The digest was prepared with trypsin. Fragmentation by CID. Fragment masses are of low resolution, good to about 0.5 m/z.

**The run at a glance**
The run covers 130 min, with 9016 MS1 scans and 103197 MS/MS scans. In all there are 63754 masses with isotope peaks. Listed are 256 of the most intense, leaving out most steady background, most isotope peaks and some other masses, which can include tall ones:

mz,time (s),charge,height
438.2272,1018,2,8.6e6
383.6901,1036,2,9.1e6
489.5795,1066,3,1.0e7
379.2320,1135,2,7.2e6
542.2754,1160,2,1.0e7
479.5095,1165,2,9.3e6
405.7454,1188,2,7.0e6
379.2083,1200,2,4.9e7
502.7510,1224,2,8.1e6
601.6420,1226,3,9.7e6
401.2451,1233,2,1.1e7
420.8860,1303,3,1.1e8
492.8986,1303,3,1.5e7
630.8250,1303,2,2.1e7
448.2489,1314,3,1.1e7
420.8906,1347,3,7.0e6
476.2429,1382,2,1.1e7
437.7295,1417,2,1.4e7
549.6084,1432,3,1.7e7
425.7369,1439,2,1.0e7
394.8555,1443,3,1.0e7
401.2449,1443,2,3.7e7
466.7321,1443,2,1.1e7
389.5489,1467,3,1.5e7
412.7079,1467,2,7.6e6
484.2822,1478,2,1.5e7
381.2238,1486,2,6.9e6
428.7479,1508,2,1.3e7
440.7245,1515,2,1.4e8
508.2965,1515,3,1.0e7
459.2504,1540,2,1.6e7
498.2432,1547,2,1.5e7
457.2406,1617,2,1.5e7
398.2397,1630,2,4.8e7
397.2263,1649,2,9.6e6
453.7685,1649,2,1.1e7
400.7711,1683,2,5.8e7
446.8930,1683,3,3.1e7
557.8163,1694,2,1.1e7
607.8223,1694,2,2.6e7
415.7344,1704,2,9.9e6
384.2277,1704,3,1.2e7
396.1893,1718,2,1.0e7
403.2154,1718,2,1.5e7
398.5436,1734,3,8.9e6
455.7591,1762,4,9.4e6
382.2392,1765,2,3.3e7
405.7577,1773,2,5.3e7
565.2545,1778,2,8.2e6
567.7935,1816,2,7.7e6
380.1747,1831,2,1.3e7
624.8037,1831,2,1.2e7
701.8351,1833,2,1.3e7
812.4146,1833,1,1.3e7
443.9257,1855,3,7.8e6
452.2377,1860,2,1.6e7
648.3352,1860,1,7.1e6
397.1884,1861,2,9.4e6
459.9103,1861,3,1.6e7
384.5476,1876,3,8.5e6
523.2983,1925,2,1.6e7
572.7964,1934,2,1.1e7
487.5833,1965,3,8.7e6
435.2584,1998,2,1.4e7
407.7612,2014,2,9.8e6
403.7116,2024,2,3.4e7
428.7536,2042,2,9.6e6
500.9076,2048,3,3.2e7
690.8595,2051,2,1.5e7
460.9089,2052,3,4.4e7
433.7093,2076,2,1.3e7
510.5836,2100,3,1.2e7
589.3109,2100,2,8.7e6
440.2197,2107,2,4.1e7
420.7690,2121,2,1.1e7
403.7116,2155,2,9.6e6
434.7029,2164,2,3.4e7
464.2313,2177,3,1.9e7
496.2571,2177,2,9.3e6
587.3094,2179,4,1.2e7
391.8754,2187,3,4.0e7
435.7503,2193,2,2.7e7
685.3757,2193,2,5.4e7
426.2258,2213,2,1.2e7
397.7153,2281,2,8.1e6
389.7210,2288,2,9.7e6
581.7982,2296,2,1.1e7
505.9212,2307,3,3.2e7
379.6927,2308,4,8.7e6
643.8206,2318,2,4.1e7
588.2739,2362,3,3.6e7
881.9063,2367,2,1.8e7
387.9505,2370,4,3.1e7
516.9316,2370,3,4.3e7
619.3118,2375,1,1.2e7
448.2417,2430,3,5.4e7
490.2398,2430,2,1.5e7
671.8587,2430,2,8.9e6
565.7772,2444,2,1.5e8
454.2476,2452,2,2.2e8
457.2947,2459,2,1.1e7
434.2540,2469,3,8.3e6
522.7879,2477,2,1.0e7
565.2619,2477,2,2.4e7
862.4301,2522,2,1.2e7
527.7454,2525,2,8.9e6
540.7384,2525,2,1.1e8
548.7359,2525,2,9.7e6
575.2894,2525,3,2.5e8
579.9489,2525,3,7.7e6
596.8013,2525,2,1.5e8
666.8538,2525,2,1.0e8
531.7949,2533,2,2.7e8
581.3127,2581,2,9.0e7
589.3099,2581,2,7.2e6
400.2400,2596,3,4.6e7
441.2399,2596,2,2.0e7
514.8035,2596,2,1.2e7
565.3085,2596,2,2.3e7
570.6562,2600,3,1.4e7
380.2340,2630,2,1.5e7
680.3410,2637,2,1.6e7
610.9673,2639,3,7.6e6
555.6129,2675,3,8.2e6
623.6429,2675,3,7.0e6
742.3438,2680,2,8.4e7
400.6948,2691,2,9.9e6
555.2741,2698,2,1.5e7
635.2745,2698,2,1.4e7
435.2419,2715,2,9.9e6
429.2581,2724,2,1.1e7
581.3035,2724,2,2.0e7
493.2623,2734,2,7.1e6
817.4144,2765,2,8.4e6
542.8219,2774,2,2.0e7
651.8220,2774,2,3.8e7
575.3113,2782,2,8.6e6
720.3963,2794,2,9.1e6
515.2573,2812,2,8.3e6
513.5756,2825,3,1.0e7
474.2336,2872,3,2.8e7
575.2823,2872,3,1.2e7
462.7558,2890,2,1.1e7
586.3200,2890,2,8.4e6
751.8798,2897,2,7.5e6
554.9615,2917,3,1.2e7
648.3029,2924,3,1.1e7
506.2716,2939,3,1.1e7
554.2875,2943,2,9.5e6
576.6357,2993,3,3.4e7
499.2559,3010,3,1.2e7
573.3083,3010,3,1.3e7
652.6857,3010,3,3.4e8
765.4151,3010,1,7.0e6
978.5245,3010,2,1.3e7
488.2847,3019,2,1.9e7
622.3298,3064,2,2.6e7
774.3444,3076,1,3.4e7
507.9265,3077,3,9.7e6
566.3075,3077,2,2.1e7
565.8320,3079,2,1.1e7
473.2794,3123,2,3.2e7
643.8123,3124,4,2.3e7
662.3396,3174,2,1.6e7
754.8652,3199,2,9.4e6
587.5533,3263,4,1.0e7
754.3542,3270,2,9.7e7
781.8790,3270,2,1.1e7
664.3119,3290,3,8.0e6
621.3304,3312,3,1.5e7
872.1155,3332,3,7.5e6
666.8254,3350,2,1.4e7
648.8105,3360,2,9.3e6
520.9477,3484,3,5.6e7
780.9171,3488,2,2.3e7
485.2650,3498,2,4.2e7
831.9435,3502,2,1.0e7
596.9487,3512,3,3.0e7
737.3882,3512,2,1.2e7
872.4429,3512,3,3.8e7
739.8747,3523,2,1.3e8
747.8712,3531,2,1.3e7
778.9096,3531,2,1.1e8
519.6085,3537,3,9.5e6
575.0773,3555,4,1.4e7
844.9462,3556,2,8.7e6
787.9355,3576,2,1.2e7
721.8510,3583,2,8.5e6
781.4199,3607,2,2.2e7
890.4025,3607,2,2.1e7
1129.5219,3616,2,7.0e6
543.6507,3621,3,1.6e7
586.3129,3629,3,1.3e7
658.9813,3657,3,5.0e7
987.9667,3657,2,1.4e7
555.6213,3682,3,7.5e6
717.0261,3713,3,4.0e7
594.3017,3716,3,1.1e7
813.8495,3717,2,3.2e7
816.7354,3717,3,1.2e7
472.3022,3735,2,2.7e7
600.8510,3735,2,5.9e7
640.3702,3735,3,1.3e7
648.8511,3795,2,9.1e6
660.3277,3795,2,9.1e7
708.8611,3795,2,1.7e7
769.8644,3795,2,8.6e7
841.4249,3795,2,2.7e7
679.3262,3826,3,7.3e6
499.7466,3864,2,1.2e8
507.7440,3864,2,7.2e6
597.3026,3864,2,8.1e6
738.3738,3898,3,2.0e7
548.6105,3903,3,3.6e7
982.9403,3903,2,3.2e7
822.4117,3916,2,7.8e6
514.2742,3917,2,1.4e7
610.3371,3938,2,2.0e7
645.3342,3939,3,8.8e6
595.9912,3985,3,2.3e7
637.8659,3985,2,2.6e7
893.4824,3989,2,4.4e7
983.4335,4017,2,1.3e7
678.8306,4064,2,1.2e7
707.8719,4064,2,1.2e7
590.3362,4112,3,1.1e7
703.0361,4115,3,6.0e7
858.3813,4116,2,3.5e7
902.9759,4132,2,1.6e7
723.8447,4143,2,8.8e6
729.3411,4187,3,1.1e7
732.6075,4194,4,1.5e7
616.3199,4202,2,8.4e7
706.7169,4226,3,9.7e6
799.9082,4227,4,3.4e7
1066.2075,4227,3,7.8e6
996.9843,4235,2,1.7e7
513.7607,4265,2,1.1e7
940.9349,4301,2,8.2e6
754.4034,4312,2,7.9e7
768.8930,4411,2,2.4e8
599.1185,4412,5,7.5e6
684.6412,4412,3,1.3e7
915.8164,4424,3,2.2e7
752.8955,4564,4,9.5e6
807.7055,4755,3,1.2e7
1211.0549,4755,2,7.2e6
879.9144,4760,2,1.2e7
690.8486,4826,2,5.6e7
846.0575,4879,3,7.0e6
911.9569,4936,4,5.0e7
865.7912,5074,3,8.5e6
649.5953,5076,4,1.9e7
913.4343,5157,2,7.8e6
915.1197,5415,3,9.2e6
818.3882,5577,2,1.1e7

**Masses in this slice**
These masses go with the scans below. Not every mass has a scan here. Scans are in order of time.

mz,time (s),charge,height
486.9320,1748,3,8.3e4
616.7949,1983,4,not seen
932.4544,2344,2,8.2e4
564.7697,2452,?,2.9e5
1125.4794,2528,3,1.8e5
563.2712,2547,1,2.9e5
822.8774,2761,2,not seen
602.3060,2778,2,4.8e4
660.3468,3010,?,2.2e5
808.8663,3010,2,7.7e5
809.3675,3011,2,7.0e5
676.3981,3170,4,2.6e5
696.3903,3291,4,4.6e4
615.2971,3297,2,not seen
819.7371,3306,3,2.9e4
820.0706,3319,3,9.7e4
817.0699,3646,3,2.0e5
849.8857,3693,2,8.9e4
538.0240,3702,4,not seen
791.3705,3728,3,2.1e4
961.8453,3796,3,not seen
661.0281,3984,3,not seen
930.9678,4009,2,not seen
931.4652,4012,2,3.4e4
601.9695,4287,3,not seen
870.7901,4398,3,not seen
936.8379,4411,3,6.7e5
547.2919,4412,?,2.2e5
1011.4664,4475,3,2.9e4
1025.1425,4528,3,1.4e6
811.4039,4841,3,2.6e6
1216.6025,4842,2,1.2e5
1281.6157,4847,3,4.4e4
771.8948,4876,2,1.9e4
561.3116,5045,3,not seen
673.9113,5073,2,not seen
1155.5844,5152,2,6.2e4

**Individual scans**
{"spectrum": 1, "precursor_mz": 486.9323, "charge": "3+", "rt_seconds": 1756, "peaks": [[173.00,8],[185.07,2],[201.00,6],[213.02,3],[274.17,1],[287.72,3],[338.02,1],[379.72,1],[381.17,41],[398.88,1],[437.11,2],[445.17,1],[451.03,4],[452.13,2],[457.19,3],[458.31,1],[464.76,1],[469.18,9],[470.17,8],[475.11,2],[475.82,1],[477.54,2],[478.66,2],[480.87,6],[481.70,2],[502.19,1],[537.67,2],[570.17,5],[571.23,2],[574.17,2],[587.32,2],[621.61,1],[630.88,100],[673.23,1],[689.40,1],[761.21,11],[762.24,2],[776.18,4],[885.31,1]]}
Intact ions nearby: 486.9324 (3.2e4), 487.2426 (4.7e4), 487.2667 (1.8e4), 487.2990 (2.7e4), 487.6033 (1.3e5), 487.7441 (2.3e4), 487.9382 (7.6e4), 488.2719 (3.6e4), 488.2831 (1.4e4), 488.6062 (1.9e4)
Sequence: RATQILSDHVYR 0.90
Matched peaks:
  287.72 y(4)++
  457.19 b(4)
  480.87 precursor-H2O+++
  570.17 b(5)
  571.23 b(5) iso1
  776.18 y(6)

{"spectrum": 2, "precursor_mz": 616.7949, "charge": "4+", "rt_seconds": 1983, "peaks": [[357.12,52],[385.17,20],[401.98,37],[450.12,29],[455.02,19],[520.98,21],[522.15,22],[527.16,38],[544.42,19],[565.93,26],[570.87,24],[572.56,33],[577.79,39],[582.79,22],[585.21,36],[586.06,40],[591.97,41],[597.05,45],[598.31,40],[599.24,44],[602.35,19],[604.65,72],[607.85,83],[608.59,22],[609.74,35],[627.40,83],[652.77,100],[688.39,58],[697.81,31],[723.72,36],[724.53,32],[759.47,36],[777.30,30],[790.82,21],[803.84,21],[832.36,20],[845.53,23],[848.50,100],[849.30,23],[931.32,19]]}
Sequence: unassigned

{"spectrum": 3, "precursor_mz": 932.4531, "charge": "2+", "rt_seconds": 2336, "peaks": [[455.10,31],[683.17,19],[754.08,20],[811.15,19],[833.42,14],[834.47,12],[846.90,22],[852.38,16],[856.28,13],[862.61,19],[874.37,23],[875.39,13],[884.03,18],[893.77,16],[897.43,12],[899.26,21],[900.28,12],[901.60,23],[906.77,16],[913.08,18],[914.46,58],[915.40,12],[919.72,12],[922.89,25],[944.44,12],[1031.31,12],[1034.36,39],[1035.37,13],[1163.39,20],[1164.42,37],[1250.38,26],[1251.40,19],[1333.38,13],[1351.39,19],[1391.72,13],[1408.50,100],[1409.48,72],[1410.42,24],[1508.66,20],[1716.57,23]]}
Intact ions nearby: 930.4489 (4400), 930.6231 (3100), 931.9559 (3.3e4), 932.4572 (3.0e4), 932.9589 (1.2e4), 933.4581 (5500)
Sequence: AVNAVGTSEN[Deamidated]SQESEVIK isolated at M+1 0.80
Matched peaks:
  455.10 b(5)
  683.17 b(8)-NH3
  811.15 b(9)-H2O
  846.90 y(16)++
  922.89 precursor-H2O++
  1031.31 b(11)
  1034.36 y(9)
  1035.37 y(9) iso1
  1163.39 y(10)
  1250.38 y(11)
  1251.40 y(11) iso1
  1333.38 y(12)-H2O
  1351.39 y(12)
  1408.50 y(13)
  1409.48 y(13) iso1
  1716.57 b(17)

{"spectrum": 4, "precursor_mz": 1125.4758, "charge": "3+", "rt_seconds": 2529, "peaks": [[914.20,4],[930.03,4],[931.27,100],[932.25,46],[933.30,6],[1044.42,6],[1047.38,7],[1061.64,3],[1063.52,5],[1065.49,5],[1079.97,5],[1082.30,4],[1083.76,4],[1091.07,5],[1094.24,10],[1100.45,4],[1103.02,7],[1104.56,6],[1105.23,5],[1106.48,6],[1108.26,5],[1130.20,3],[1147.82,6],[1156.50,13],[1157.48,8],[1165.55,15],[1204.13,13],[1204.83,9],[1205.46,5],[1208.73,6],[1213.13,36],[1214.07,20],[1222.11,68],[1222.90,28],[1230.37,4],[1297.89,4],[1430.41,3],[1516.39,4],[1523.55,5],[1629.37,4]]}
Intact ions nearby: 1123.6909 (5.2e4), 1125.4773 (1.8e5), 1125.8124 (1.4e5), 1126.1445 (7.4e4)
Sequence: EAEGEGNTGSDHQSTELDGTQDAIPAGDESEAR isolated at M+1 0.85
Matched peaks:
  931.27 y(9)
  1044.42 y(10)
  1047.38 b(11)
  1156.50 b(23)-H2O++ or a(12)
  1165.55 b(23)++
  1222.11 b(24)++
  1230.37 y(12)

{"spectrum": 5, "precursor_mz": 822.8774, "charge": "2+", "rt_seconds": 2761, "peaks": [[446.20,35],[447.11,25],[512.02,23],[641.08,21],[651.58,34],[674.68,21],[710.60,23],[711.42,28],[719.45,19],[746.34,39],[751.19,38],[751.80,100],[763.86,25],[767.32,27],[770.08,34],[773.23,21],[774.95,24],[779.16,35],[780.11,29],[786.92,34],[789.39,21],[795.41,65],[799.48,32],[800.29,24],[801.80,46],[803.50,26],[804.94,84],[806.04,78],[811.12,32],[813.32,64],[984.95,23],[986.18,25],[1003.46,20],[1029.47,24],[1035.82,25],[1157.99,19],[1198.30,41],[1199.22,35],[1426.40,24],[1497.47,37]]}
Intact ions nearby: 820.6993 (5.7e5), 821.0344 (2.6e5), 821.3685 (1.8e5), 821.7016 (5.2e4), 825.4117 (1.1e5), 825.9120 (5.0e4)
Sequence: no confident match

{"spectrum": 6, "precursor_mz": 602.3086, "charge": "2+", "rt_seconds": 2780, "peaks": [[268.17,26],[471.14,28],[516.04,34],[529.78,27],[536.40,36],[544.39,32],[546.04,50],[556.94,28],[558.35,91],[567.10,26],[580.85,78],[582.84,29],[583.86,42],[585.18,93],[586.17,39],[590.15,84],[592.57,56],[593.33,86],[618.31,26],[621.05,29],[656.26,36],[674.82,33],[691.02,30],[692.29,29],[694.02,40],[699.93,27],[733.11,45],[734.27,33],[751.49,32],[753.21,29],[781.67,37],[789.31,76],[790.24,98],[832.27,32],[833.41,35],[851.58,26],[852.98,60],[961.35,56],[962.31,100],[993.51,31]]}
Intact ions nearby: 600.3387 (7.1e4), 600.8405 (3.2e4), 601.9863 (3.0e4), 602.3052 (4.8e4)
Sequence: IQ[Deamidated]EVDAQMLR 0.75 or IQEVDAQMLR isolated at M+1 0.10
Matched peaks for the leading candidate:
  471.14 b(4)
  593.33 precursor-H2O++
  618.31 y(5)
  733.11 y(6)
  832.27 y(7)
  961.35 y(8)

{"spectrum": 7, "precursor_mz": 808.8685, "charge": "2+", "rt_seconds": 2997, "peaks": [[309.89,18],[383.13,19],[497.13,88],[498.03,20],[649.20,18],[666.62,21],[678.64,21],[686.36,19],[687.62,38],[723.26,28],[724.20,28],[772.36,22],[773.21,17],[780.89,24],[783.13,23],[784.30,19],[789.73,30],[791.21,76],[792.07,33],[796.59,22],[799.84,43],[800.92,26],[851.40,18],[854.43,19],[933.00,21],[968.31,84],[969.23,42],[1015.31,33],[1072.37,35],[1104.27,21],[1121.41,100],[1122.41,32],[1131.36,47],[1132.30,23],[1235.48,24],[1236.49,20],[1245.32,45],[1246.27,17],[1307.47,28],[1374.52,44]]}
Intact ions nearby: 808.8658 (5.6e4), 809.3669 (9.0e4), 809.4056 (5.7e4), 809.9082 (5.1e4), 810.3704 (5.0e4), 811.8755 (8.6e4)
Sequence: LEENYNMNDALYK 0.99
Matched peaks:
  649.20 b(5)
  687.62 y(11)++
  723.26 y(6)
  799.84 precursor-H2O++
  854.43 y(7)
  968.31 y(8)
  969.23 y(8) iso1
  1131.36 y(9)
  1132.30 y(9) iso1
  1245.32 y(10)
  1246.27 y(10) iso1
  1307.47 b(11)
  1374.52 y(11)

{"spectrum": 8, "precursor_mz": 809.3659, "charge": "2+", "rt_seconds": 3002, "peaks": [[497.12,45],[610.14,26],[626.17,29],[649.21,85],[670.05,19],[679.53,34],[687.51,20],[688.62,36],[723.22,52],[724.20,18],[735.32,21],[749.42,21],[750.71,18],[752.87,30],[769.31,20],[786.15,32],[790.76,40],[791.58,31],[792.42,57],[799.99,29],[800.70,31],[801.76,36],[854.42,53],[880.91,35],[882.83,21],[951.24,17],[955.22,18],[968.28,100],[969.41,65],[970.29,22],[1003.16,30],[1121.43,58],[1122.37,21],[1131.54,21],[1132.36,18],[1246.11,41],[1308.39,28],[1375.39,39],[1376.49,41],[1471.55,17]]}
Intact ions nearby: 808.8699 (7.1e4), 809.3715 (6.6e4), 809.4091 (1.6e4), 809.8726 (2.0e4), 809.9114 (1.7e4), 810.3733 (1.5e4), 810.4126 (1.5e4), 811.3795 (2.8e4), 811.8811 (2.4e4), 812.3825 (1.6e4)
Relative to scan 7, the neutral mass is about 0.99 Da heavier. The peaks in common include scan 7's b(5), y(6) and y(7).
Sequence: LEENYN[Deamidated]MNDALYK 0.65 or LEEN[Deamidated]YNMNDALYK 0.20
Matched peaks for the leading candidate:
  649.21 b(5)
  688.62 y(11)++
  723.22 y(6)
  724.20 y(6) iso1
  752.87 y(12)++
  799.99 precursor-H2O++
  854.42 y(7)
  951.24 y(8)-H2O
  1246.11 y(10)
  1308.39 b(11)
  1375.39 y(11)
  1376.49 y(11) iso1
  1471.55 b(12)

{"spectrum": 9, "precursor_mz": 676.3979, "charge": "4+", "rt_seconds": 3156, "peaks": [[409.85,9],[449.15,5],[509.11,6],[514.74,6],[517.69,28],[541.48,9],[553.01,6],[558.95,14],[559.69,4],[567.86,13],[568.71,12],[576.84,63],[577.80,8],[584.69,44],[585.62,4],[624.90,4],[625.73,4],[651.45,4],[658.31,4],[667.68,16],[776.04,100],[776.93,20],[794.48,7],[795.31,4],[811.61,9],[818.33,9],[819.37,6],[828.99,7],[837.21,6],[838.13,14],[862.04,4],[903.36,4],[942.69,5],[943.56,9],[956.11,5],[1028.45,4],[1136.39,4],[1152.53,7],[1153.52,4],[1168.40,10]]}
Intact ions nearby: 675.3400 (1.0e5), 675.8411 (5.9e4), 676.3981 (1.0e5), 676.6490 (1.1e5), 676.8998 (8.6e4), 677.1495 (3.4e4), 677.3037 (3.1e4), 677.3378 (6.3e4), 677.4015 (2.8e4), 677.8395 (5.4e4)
Sequence: SKRPIPISTTAPPIQSPLPVIPHQK 0.75 or SKRPIPISTTAPPVQTPLPVIPHQK 0.15
Matched peaks for the leading candidate:
  409.85 y(7)++
  509.11 y(4)
  514.74 y(9)++
  517.69 y(14)+++
  541.48 b(10)++ or y(15)+++
  567.86 b(11)-H2O++
  576.84 b(11)++
  776.04 y(14)++
  794.48 b(15)++
  811.61 y(15)++
  818.33 y(7)
  828.99 b(16)-H2O++
  838.13 b(16)++
  862.04 y(16)++
  956.11 y(18)++
  1028.45 y(9)
  1152.53 b(11)
  1153.52 b(11) iso1

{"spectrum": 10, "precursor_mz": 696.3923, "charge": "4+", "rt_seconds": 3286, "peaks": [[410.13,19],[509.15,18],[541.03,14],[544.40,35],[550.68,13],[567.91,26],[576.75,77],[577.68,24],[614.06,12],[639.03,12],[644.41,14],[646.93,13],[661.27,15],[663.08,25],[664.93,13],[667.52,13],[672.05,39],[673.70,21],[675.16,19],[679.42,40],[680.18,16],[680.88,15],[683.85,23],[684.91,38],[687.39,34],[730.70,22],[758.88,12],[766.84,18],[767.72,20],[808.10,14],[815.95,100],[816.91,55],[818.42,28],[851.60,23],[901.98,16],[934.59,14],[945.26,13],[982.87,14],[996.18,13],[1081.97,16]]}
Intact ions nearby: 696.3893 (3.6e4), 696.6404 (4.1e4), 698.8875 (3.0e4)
Sequence: SKRPIPISTTAPPVQT[Phospho]PLPVIPHQK 0.75 or SKRPIPISTTAPPIQS[Phospho]PLPVIPHQK 0.15
Matched peaks for the leading candidate:
  509.15 y(4)
  544.40 y(14)+++
  576.75 b(11)++
  672.05 precursor-H3PO4++++
  679.42 b(6)
  767.72 y(13)++
  815.95 y(14)++
  818.42 y(7)
  851.60 y(15)++
  901.98 y(16)++
  982.87 b(19)-H3PO4++ or b(18)++
  996.18 y(18)++

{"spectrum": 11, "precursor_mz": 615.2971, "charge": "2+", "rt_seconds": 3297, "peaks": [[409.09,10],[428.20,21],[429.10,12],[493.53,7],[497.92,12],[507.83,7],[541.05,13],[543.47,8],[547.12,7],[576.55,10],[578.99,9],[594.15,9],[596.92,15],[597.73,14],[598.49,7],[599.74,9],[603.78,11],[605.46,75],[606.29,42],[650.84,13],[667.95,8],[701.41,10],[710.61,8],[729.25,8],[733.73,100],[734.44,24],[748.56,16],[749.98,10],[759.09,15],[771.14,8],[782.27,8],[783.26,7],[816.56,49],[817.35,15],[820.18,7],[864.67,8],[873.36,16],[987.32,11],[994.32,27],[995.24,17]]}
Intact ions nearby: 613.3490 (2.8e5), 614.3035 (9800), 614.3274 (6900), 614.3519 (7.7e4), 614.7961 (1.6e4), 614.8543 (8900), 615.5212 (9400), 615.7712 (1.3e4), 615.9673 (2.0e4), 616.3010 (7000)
Sequence: unidentified

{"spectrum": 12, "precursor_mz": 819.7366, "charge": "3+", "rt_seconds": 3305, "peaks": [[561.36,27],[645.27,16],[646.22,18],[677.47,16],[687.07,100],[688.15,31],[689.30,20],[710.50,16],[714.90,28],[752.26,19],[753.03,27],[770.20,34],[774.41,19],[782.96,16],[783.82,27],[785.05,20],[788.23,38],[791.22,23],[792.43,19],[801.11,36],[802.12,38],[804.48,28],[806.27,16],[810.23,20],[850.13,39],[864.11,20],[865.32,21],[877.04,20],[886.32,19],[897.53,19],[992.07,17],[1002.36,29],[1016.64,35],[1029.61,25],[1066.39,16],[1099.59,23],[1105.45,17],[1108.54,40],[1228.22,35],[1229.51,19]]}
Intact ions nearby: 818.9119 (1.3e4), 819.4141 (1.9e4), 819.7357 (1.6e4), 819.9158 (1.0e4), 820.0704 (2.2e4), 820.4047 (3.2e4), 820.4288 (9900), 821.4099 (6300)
Sequence: LKPDTPYTITVYSQYPDGEGGR 0.90
Matched peaks:
  687.07 y(7)
  688.15 y(7) iso1
  714.90 y(13)++
  804.48 b(14)++
  850.13 y(8)
  992.07 b(17)++
  1002.36 y(18)++
  1108.54 y(20)++
  1228.22 y(11)
  1229.51 b(11)

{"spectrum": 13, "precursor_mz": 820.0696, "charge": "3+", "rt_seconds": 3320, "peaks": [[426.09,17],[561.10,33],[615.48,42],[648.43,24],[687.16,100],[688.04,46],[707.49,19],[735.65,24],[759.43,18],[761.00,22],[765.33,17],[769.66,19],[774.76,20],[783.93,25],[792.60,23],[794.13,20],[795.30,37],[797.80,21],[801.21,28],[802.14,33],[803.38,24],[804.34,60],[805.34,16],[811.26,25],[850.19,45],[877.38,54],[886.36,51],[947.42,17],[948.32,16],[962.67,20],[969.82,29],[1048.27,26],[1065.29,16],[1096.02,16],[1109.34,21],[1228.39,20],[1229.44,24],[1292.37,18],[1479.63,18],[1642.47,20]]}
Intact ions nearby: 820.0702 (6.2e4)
Sequence: LKPDTPYTITVYSQYPDGEGGR isolated at M+1 0.40
Matched peaks:
  426.09 a(4) or y(8)++
  615.48 b(11)++
  687.16 y(7)
  688.04 y(7) iso1
  795.30 b(14)-H2O++
  804.34 b(14)++
  850.19 y(8)
  877.38 b(15)-NH3++ or b(15)-H2O++
  886.36 b(15)++
  1048.27 y(10)-NH3
  1065.29 y(10)
  1228.39 y(11)
  1229.44 b(11)
  1479.63 b(13)
  1642.47 y(15)

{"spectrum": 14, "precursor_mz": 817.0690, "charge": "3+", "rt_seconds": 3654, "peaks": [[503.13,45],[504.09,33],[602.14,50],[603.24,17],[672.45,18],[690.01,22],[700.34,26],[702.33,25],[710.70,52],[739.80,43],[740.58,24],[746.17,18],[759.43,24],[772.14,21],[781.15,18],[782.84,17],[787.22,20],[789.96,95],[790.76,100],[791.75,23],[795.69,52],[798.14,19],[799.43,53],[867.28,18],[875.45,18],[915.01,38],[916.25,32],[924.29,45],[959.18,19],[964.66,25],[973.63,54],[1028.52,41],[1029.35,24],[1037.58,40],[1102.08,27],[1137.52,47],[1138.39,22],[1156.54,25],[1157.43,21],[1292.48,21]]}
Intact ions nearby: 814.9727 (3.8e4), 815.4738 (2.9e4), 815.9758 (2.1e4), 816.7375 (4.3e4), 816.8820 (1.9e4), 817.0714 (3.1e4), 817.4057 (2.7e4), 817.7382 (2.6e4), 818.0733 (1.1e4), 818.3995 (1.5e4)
Sequence: KLETDISQIQGEM[Oxidation]EDIVQEAR isolated at M+1 0.90
Matched peaks:
  503.13 y(4)
  602.14 y(5)
  603.24 y(5) iso1
  700.34 b(6)
  710.70 y(12)++
  787.22 b(7)
  867.28 b(15)++
  915.01 b(16)-H2O++
  924.29 b(16)++
  973.63 b(17)++
  1028.52 b(9)
  1029.35 b(9) iso1
  1037.58 b(18)++
  1102.08 b(19)++
  1137.52 b(20)++
  1156.54 b(10)
  1157.43 b(10) iso1
  1292.48 y(11)

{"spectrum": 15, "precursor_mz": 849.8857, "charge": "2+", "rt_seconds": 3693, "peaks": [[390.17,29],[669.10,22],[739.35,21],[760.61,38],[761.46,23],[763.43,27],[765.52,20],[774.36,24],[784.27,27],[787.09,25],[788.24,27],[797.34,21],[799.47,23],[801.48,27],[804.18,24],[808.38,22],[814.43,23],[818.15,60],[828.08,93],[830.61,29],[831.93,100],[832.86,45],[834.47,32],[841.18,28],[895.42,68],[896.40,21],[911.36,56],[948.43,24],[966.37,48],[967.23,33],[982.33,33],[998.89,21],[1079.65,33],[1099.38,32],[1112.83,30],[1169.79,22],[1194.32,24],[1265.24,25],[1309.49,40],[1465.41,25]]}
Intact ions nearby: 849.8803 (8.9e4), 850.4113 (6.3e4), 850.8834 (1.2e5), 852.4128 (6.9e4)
Sequence: M[Oxidation]EIDDLASNMETVSK 0.80 or M[Oxidation]EIN[Deamidated]DLASNMETVSK 0.10
Matched peaks for the leading candidate:
  390.17 b(3)
  804.18 b(7)
  808.38 y(7)
  895.42 y(8)
  896.40 y(8) iso1
  948.43 y(9)-H2O
  966.37 y(9)
  967.23 y(9) iso1
  1079.65 y(10)
  1194.32 y(11)
  1265.24 b(11)
  1309.49 y(12)
  1465.41 b(13)

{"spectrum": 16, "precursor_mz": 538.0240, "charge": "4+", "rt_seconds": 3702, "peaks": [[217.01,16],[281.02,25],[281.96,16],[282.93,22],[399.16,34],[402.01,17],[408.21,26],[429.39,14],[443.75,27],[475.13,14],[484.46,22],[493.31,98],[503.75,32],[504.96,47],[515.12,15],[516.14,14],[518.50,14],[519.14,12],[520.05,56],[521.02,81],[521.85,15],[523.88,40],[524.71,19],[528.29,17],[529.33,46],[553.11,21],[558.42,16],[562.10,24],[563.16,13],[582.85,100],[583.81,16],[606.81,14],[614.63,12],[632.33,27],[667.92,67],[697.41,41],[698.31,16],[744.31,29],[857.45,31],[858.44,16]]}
Sequence: RGTGGVDTAAVGAVFDISNADR 0.99
Matched peaks:
  408.21 b(9)++
  443.75 b(10)++
  475.13 y(4)
  484.46 b(11)-H2O++
  493.31 b(11)++
  528.29 b(6)
  562.10 y(5)
  582.85 y(11)++
  606.81 b(14)++
  632.33 y(12)++
  667.92 y(13)++
  744.31 b(8)

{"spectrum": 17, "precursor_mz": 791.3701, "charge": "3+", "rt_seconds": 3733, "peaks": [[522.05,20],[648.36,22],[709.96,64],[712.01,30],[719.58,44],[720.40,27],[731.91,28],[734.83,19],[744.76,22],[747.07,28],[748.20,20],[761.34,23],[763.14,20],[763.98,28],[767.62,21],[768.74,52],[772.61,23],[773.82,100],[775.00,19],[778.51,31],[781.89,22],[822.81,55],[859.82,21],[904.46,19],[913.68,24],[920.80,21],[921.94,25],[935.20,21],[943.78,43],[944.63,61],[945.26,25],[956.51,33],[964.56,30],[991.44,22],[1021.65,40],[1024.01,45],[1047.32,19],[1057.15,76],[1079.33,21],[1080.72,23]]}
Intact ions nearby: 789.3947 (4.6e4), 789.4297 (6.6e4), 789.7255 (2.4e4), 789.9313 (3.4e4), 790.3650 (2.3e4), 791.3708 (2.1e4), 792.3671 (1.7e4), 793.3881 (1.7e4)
Sequence: no confident match

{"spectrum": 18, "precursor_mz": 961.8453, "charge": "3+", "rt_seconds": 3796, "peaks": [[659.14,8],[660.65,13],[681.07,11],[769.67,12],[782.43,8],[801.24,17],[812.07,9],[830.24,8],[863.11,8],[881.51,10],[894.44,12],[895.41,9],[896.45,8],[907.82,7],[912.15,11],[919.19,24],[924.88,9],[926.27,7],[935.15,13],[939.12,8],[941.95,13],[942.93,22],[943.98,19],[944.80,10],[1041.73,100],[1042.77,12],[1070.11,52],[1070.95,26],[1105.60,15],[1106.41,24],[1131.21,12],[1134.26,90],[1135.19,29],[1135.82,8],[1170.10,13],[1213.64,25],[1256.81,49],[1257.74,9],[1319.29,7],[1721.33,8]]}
Sequence: VTAVSSAGAGPPAVLDQPVHIQEITEAPK isolated at M+1 0.85
Matched peaks:
  801.24 b(10) or b(18)-H2O++
  919.19 b(20)-H2O++
  1041.73 y(19)++
  1070.11 y(20)++
  1105.60 y(21)++
  1134.26 y(22)++
  1170.10 y(23)++ or b(24)++
  1256.81 y(25)++

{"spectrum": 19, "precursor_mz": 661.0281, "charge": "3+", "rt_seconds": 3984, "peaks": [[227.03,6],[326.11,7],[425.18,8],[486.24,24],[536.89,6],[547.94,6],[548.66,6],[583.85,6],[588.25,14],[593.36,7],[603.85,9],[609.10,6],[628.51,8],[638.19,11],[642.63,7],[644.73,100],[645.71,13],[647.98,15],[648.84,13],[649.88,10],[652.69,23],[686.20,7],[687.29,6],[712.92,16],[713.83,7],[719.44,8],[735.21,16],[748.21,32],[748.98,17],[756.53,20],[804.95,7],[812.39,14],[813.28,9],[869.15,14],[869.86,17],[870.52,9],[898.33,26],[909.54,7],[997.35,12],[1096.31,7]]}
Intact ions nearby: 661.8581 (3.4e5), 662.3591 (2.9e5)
Sequence: DQLIVNLLKEEQ[Deamidated]APQNK 0.85
Matched peaks:
  227.03 b(2)-NH3
  486.24 y(4)
  536.89 y(9)++
  583.85 b(10)++
  593.36 y(10)++
  686.20 y(6)
  712.92 b(12)++
  748.21 b(13)++
  756.53 y(13)++
  869.86 y(15)++
  909.54 b(8)

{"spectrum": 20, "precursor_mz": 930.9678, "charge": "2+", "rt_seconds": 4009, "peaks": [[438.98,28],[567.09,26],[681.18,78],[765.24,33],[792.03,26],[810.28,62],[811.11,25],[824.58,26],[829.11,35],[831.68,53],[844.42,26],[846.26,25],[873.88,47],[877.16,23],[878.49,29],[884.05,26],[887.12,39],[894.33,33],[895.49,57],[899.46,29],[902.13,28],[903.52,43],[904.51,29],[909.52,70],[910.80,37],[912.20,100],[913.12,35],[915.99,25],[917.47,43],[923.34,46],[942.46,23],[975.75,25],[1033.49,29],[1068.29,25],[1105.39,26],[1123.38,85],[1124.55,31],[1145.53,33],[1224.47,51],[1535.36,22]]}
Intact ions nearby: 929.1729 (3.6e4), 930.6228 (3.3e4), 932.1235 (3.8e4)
Sequence: ATSYTITSLIENQEYK 0.99
Matched peaks:
  438.98 y(3)
  567.09 y(4)
  681.18 y(5)
  810.28 y(6)
  811.11 y(6) iso1
  895.49 y(15)++
  923.34 y(7)
  1033.49 b(10)-H2O
  1105.39 y(9)-H2O
  1123.38 y(9)
  1124.55 y(9) iso1
  1224.47 y(10)

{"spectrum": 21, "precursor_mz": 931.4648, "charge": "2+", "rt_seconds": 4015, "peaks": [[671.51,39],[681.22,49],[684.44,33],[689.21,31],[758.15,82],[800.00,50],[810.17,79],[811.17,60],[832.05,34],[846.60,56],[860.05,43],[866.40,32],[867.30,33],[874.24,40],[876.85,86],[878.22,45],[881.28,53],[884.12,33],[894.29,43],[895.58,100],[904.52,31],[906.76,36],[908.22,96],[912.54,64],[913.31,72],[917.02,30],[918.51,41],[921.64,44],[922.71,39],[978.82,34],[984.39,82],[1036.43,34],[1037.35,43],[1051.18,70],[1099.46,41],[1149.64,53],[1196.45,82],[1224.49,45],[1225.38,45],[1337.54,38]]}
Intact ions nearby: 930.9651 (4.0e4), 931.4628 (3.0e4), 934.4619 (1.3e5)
Sequence: unknown

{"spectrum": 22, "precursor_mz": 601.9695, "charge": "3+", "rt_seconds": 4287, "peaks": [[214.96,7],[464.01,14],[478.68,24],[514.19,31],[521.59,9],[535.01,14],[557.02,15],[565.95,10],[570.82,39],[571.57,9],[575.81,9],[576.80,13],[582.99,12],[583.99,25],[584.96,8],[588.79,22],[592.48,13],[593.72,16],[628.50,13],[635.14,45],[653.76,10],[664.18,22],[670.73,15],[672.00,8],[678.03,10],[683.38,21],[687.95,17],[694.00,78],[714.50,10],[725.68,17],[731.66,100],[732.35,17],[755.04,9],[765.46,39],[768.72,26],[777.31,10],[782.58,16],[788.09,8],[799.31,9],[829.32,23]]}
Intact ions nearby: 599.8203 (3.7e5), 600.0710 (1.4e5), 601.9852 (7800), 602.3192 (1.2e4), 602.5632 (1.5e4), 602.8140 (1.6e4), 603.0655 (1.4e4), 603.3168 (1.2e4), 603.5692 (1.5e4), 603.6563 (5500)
Sequence: YEELQ[Deamidated]ITAGKHGDSVR 0.30 or YEELQITAGKHGDSVR isolated at M+1 0.05
Matched peaks for the leading candidate:
  464.01 y(9)++
  514.19 y(10)++
  535.01 b(4)
  570.82 y(11)++
  635.14 y(12)++
  664.18 b(5)
  765.46 b(14)++
  777.31 b(6)

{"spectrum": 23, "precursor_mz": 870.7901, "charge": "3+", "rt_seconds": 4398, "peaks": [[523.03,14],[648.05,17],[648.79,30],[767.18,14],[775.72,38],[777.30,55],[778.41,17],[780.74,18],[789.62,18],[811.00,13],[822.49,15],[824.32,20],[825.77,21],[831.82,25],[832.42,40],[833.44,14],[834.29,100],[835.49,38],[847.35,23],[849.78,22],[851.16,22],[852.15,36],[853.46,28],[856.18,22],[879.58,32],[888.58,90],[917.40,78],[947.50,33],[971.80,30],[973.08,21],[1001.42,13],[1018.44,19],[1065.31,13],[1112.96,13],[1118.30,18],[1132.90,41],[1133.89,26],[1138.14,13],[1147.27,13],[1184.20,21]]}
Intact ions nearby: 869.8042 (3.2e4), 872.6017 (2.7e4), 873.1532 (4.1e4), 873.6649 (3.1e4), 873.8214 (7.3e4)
Sequence: DFIYVSQDPKDQLLLGPTYATPK isolated at M+1 0.75 or DFIYVSQDPKDQ[Deamidated]LLLGPTYATPK 0.10
Matched peaks for the leading candidate:
  775.72 b(13)++
  777.30 y(7)
  778.41 y(7) iso1
  831.82 b(14)++
  834.29 y(8)
  835.49 y(8) iso1
  853.46 b(7)
  888.58 b(15)++
  917.40 b(16)++
  947.50 y(9)
  1065.31 b(9)
  1132.90 b(20)++

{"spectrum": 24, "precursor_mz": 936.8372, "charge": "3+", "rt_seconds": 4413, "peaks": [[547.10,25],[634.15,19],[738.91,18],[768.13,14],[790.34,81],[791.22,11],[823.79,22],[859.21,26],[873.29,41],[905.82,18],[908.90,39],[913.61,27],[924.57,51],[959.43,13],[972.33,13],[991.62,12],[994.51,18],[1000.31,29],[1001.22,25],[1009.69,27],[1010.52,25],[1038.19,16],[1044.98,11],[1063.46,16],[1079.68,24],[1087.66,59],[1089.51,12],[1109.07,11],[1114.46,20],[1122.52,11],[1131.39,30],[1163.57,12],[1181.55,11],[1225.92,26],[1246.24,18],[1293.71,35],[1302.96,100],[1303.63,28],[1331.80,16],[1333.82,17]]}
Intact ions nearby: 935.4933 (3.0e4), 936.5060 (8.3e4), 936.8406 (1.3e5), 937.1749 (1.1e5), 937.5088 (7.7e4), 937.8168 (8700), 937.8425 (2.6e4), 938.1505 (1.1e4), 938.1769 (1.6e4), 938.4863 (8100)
Sequence: NMLFSGTNIAAGKAVGIVATTGVSTEIGK isolated at M+1 0.60 or NMLFSGTN[Deamidated]IAAGKAVGIVATTGVSTEIGK 0.15 or N[Deamidated]MLFSGTNIAAGKAVGIVATTGVSTEIGK 0.05
Matched peaks for the leading candidate:
  547.10 y(5)
  634.15 y(6)
  768.13 y(25)+++
  790.34 y(8)
  791.22 y(8) iso1
  823.79 b(17)++
  873.29 b(18)++
  908.90 b(19)++
  959.43 b(20)++
  972.33 y(21)++
  1009.69 b(21)++
  1038.19 b(22)++
  1063.46 y(11)
  1079.68 y(23)++
  1087.66 b(23)++
  1131.39 b(24)++
  1181.55 b(25)++
  1246.24 b(26)++
  1293.71 b(27)-H2O++
  1302.96 b(27)++

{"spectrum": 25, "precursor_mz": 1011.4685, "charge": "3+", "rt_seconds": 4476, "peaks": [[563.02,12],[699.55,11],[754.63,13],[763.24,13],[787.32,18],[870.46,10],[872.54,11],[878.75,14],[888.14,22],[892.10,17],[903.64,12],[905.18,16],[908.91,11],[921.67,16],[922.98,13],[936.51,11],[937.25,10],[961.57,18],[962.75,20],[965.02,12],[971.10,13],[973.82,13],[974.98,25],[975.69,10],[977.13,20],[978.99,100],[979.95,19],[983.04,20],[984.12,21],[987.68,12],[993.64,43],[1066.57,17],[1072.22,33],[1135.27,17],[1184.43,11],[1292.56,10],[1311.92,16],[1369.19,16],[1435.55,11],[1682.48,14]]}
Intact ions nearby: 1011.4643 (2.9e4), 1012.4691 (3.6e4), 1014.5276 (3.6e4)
Sequence: M[Oxidation]KEEEVEALLAGQEDSNGCINYEAFVK 0.90
Matched peaks:
  787.32 b(14)++
  870.46 y(7)
  922.98 y(17)++
  936.51 b(17)-H2O++
  962.75 y(26)+++
  965.02 b(18)-H2O++
  973.82 b(18)++
  978.99 y(18)++

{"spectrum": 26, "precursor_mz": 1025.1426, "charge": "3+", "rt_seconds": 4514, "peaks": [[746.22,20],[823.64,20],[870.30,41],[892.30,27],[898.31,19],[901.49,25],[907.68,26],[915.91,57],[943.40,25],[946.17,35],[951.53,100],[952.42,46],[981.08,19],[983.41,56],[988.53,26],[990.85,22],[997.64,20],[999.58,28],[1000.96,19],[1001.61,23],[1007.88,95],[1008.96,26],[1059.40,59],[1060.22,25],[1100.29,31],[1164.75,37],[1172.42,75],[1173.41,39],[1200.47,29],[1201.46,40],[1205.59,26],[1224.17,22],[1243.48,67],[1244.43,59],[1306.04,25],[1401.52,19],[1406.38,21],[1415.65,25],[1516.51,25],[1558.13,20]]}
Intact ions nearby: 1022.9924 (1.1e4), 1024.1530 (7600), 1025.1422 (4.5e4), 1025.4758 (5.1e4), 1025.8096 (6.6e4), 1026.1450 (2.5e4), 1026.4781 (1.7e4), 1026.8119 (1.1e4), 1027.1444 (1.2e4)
Sequence: MKEEEVEALLAGQEDSNGC[Carbamidomethyl]INYEAFVK 0.99
Matched peaks:
  746.22 b(6)
  823.64 y(14)++
  870.30 y(7)
  915.91 y(16)++
  946.17 b(8)
  951.53 y(17)++
  983.41 y(8)
  1007.88 y(18)++
  1059.40 b(9)
  1060.22 b(9) iso1
  1100.29 y(20)++
  1164.75 y(21)++
  1172.42 b(10)
  1173.41 b(10) iso1
  1200.47 y(10)
  1243.48 b(11)
  1244.43 b(11) iso1
  1306.04 b(23)++
  1401.52 y(12)
  1516.51 y(13)

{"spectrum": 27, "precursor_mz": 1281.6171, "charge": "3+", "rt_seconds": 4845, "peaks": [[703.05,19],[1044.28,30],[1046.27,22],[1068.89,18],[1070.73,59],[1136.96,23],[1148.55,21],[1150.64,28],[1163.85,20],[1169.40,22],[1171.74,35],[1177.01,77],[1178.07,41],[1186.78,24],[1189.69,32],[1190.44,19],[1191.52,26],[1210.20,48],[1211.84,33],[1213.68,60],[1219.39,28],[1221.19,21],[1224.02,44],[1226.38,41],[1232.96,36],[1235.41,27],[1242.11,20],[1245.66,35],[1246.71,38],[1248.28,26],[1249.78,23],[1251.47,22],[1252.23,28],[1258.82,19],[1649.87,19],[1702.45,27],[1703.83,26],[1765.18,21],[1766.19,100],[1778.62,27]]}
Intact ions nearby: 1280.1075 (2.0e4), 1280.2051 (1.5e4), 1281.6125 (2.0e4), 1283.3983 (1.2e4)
Sequence: no reliable match

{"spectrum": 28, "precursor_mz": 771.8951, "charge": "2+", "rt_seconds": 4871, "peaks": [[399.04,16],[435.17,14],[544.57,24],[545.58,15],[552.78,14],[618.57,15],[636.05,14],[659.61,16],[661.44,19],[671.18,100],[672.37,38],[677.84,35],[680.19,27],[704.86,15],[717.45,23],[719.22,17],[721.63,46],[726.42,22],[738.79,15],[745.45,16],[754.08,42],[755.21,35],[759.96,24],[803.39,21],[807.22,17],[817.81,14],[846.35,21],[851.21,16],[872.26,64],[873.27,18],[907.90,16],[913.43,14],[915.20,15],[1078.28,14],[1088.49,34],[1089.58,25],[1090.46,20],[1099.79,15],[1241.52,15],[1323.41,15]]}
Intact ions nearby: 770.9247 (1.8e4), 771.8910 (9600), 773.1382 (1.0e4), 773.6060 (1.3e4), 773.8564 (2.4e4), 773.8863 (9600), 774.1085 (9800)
Sequence: AMVEN[Deamidated]GGLVTGNPLGI 0.40
Matched peaks:
  399.04 y(4)
  671.18 y(7)
  672.37 y(7) iso1
  872.26 b(9)
  873.27 b(9) iso1
  1241.52 y(13) or b(13)

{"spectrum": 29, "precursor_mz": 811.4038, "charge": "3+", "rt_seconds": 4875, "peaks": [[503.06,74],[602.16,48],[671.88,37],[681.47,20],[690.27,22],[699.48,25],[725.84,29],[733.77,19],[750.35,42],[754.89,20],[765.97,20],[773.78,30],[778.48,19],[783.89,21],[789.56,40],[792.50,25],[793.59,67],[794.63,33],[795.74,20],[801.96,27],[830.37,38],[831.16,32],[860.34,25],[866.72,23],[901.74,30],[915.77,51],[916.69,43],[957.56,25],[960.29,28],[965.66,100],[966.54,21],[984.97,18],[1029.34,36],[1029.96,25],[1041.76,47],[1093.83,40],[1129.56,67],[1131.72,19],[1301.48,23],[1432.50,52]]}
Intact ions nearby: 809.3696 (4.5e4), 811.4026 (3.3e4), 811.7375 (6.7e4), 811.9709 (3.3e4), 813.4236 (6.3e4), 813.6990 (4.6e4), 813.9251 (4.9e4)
Sequence: KLETDISQIQGEMEDIVQEAR 0.90
Matched peaks:
  503.06 y(4)
  602.16 y(5)
  671.88 b(12)++
  801.96 b(14)++
  830.37 y(7)
  866.72 y(15)++
  915.77 b(16)++
  965.66 b(17)++
  1029.34 b(18)++
  1093.83 b(19)++
  1129.56 b(20)++

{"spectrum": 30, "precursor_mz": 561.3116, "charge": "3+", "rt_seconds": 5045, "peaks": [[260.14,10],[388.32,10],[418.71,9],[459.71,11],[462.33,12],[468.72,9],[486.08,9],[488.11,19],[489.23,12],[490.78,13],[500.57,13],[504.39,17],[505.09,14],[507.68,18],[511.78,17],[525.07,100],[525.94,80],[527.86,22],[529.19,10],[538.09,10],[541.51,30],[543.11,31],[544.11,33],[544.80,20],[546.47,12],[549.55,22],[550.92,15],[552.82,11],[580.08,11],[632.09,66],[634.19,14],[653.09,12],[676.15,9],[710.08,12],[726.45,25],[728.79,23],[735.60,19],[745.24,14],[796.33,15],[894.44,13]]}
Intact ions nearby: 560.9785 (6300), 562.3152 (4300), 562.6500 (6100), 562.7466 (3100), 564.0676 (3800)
Sequence: LLFNTFTVLAGEDLK isolated at M+1 0.90
Matched peaks:
  260.14 y(2)
  468.72 b(8)++
  486.08 y(4)-H2O
  488.11 b(4)
  525.07 b(9)++
  543.11 y(5)-H2O
  544.11 y(5)-NH3
  632.09 y(6)
  745.24 y(7)

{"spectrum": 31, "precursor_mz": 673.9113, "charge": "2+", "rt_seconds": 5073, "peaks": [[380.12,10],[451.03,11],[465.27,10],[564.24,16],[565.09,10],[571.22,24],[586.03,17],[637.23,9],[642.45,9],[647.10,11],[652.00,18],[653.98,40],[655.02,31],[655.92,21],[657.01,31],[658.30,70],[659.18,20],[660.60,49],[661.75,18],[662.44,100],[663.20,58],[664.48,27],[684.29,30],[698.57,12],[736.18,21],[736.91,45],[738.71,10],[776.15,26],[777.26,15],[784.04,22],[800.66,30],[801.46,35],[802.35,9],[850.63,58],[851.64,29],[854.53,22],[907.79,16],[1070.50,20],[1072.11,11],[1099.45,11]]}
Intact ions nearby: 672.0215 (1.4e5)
Sequence: YLCLAVLPLITK 0.99
Matched peaks:
  380.12 b(3)
  564.24 b(5)
  571.22 y(5)
  684.29 y(6)
  854.53 y(8)
  1070.50 y(10)
  1099.45 b(10)

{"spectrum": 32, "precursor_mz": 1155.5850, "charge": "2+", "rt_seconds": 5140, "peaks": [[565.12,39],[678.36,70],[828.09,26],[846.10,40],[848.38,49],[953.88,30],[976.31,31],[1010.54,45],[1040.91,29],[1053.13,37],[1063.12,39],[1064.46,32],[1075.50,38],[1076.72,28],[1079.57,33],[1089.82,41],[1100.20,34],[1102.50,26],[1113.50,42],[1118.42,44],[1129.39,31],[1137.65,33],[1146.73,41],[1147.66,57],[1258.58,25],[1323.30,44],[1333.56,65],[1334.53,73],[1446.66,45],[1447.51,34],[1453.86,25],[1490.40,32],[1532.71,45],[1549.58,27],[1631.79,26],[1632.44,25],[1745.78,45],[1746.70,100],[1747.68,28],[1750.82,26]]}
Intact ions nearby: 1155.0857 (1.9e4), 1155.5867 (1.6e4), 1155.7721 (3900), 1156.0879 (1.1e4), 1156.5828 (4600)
Sequence: QGQYSPMAIEEQVAVIYAGVR isolated at M+1 0.50
Matched peaks:
  565.12 y(5)
  678.36 y(6)
  848.38 y(8)
  976.31 b(9)
  1075.50 y(10)
  1333.56 y(12)
  1446.66 y(13)
  1447.51 y(13) iso1
  1532.71 b(14)
  1631.79 b(15) or y(15)-NH3
  1745.78 y(16)

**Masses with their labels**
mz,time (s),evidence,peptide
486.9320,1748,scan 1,RATQILSDHVYR
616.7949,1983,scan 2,not assigned
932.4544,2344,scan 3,AVNAVGTSEN[Deamidated]SQESEVIK isolated at M+1 (uncertain)
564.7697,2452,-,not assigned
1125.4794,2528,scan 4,EAEGEGNTGSDHQSTELDGTQDAIPAGDESEAR isolated at M+1
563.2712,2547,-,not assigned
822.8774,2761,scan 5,not assigned
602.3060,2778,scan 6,IQ[Deamidated]EVDAQMLR (uncertain)
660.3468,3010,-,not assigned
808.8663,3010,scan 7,LEENYNMNDALYK
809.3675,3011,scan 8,LEENYN[Deamidated]MNDALYK (site uncertain)
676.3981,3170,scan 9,SKRPIPISTTAPPIQSPLPVIPHQK (uncertain)
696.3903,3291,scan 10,SKRPIPISTTAPPVQT[Phospho]PLPVIPHQK (uncertain)
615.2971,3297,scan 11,not assigned
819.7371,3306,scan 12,LKPDTPYTITVYSQYPDGEGGR
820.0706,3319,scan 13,LKPDTPYTITVYSQYPDGEGGR isolated at M+1 (only a guess)
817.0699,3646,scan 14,KLETDISQIQGEM[Oxidation]EDIVQEAR isolated at M+1
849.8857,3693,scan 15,M[Oxidation]EIDDLASNMETVSK (uncertain)
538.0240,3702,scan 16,RGTGGVDTAAVGAVFDISNADR
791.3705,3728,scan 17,not assigned
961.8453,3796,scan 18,VTAVSSAGAGPPAVLDQPVHIQEITEAPK isolated at M+1
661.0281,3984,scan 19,DQLIVNLLKEEQ[Deamidated]APQNK
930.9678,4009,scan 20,ATSYTITSLIENQEYK
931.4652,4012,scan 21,not assigned
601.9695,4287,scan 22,YEELQ[Deamidated]ITAGKHGDSVR (only a guess)
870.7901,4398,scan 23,DFIYVSQDPKDQLLLGPTYATPK isolated at M+1 (uncertain)
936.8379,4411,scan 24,NMLFSGTNIAAGKAVGIVATTGVSTEIGK isolated at M+1 (modification uncertain)
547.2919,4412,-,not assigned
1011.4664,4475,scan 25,M[Oxidation]KEEEVEALLAGQEDSNGCINYEAFVK
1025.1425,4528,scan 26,MKEEEVEALLAGQEDSNGC[Carbamidomethyl]INYEAFVK
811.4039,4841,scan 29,KLETDISQIQGEMEDIVQEAR
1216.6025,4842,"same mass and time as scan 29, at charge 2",KLETDISQIQGEMEDIVQEAR
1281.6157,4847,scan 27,not assigned
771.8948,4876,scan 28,AMVEN[Deamidated]GGLVTGNPLGI (only a guess)
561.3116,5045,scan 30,LLFNTFTVLAGEDLK isolated at M+1
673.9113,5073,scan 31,YLCLAVLPLITK
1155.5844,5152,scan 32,QGQYSPMAIEEQVAVIYAGVR isolated at M+1 (only a guess)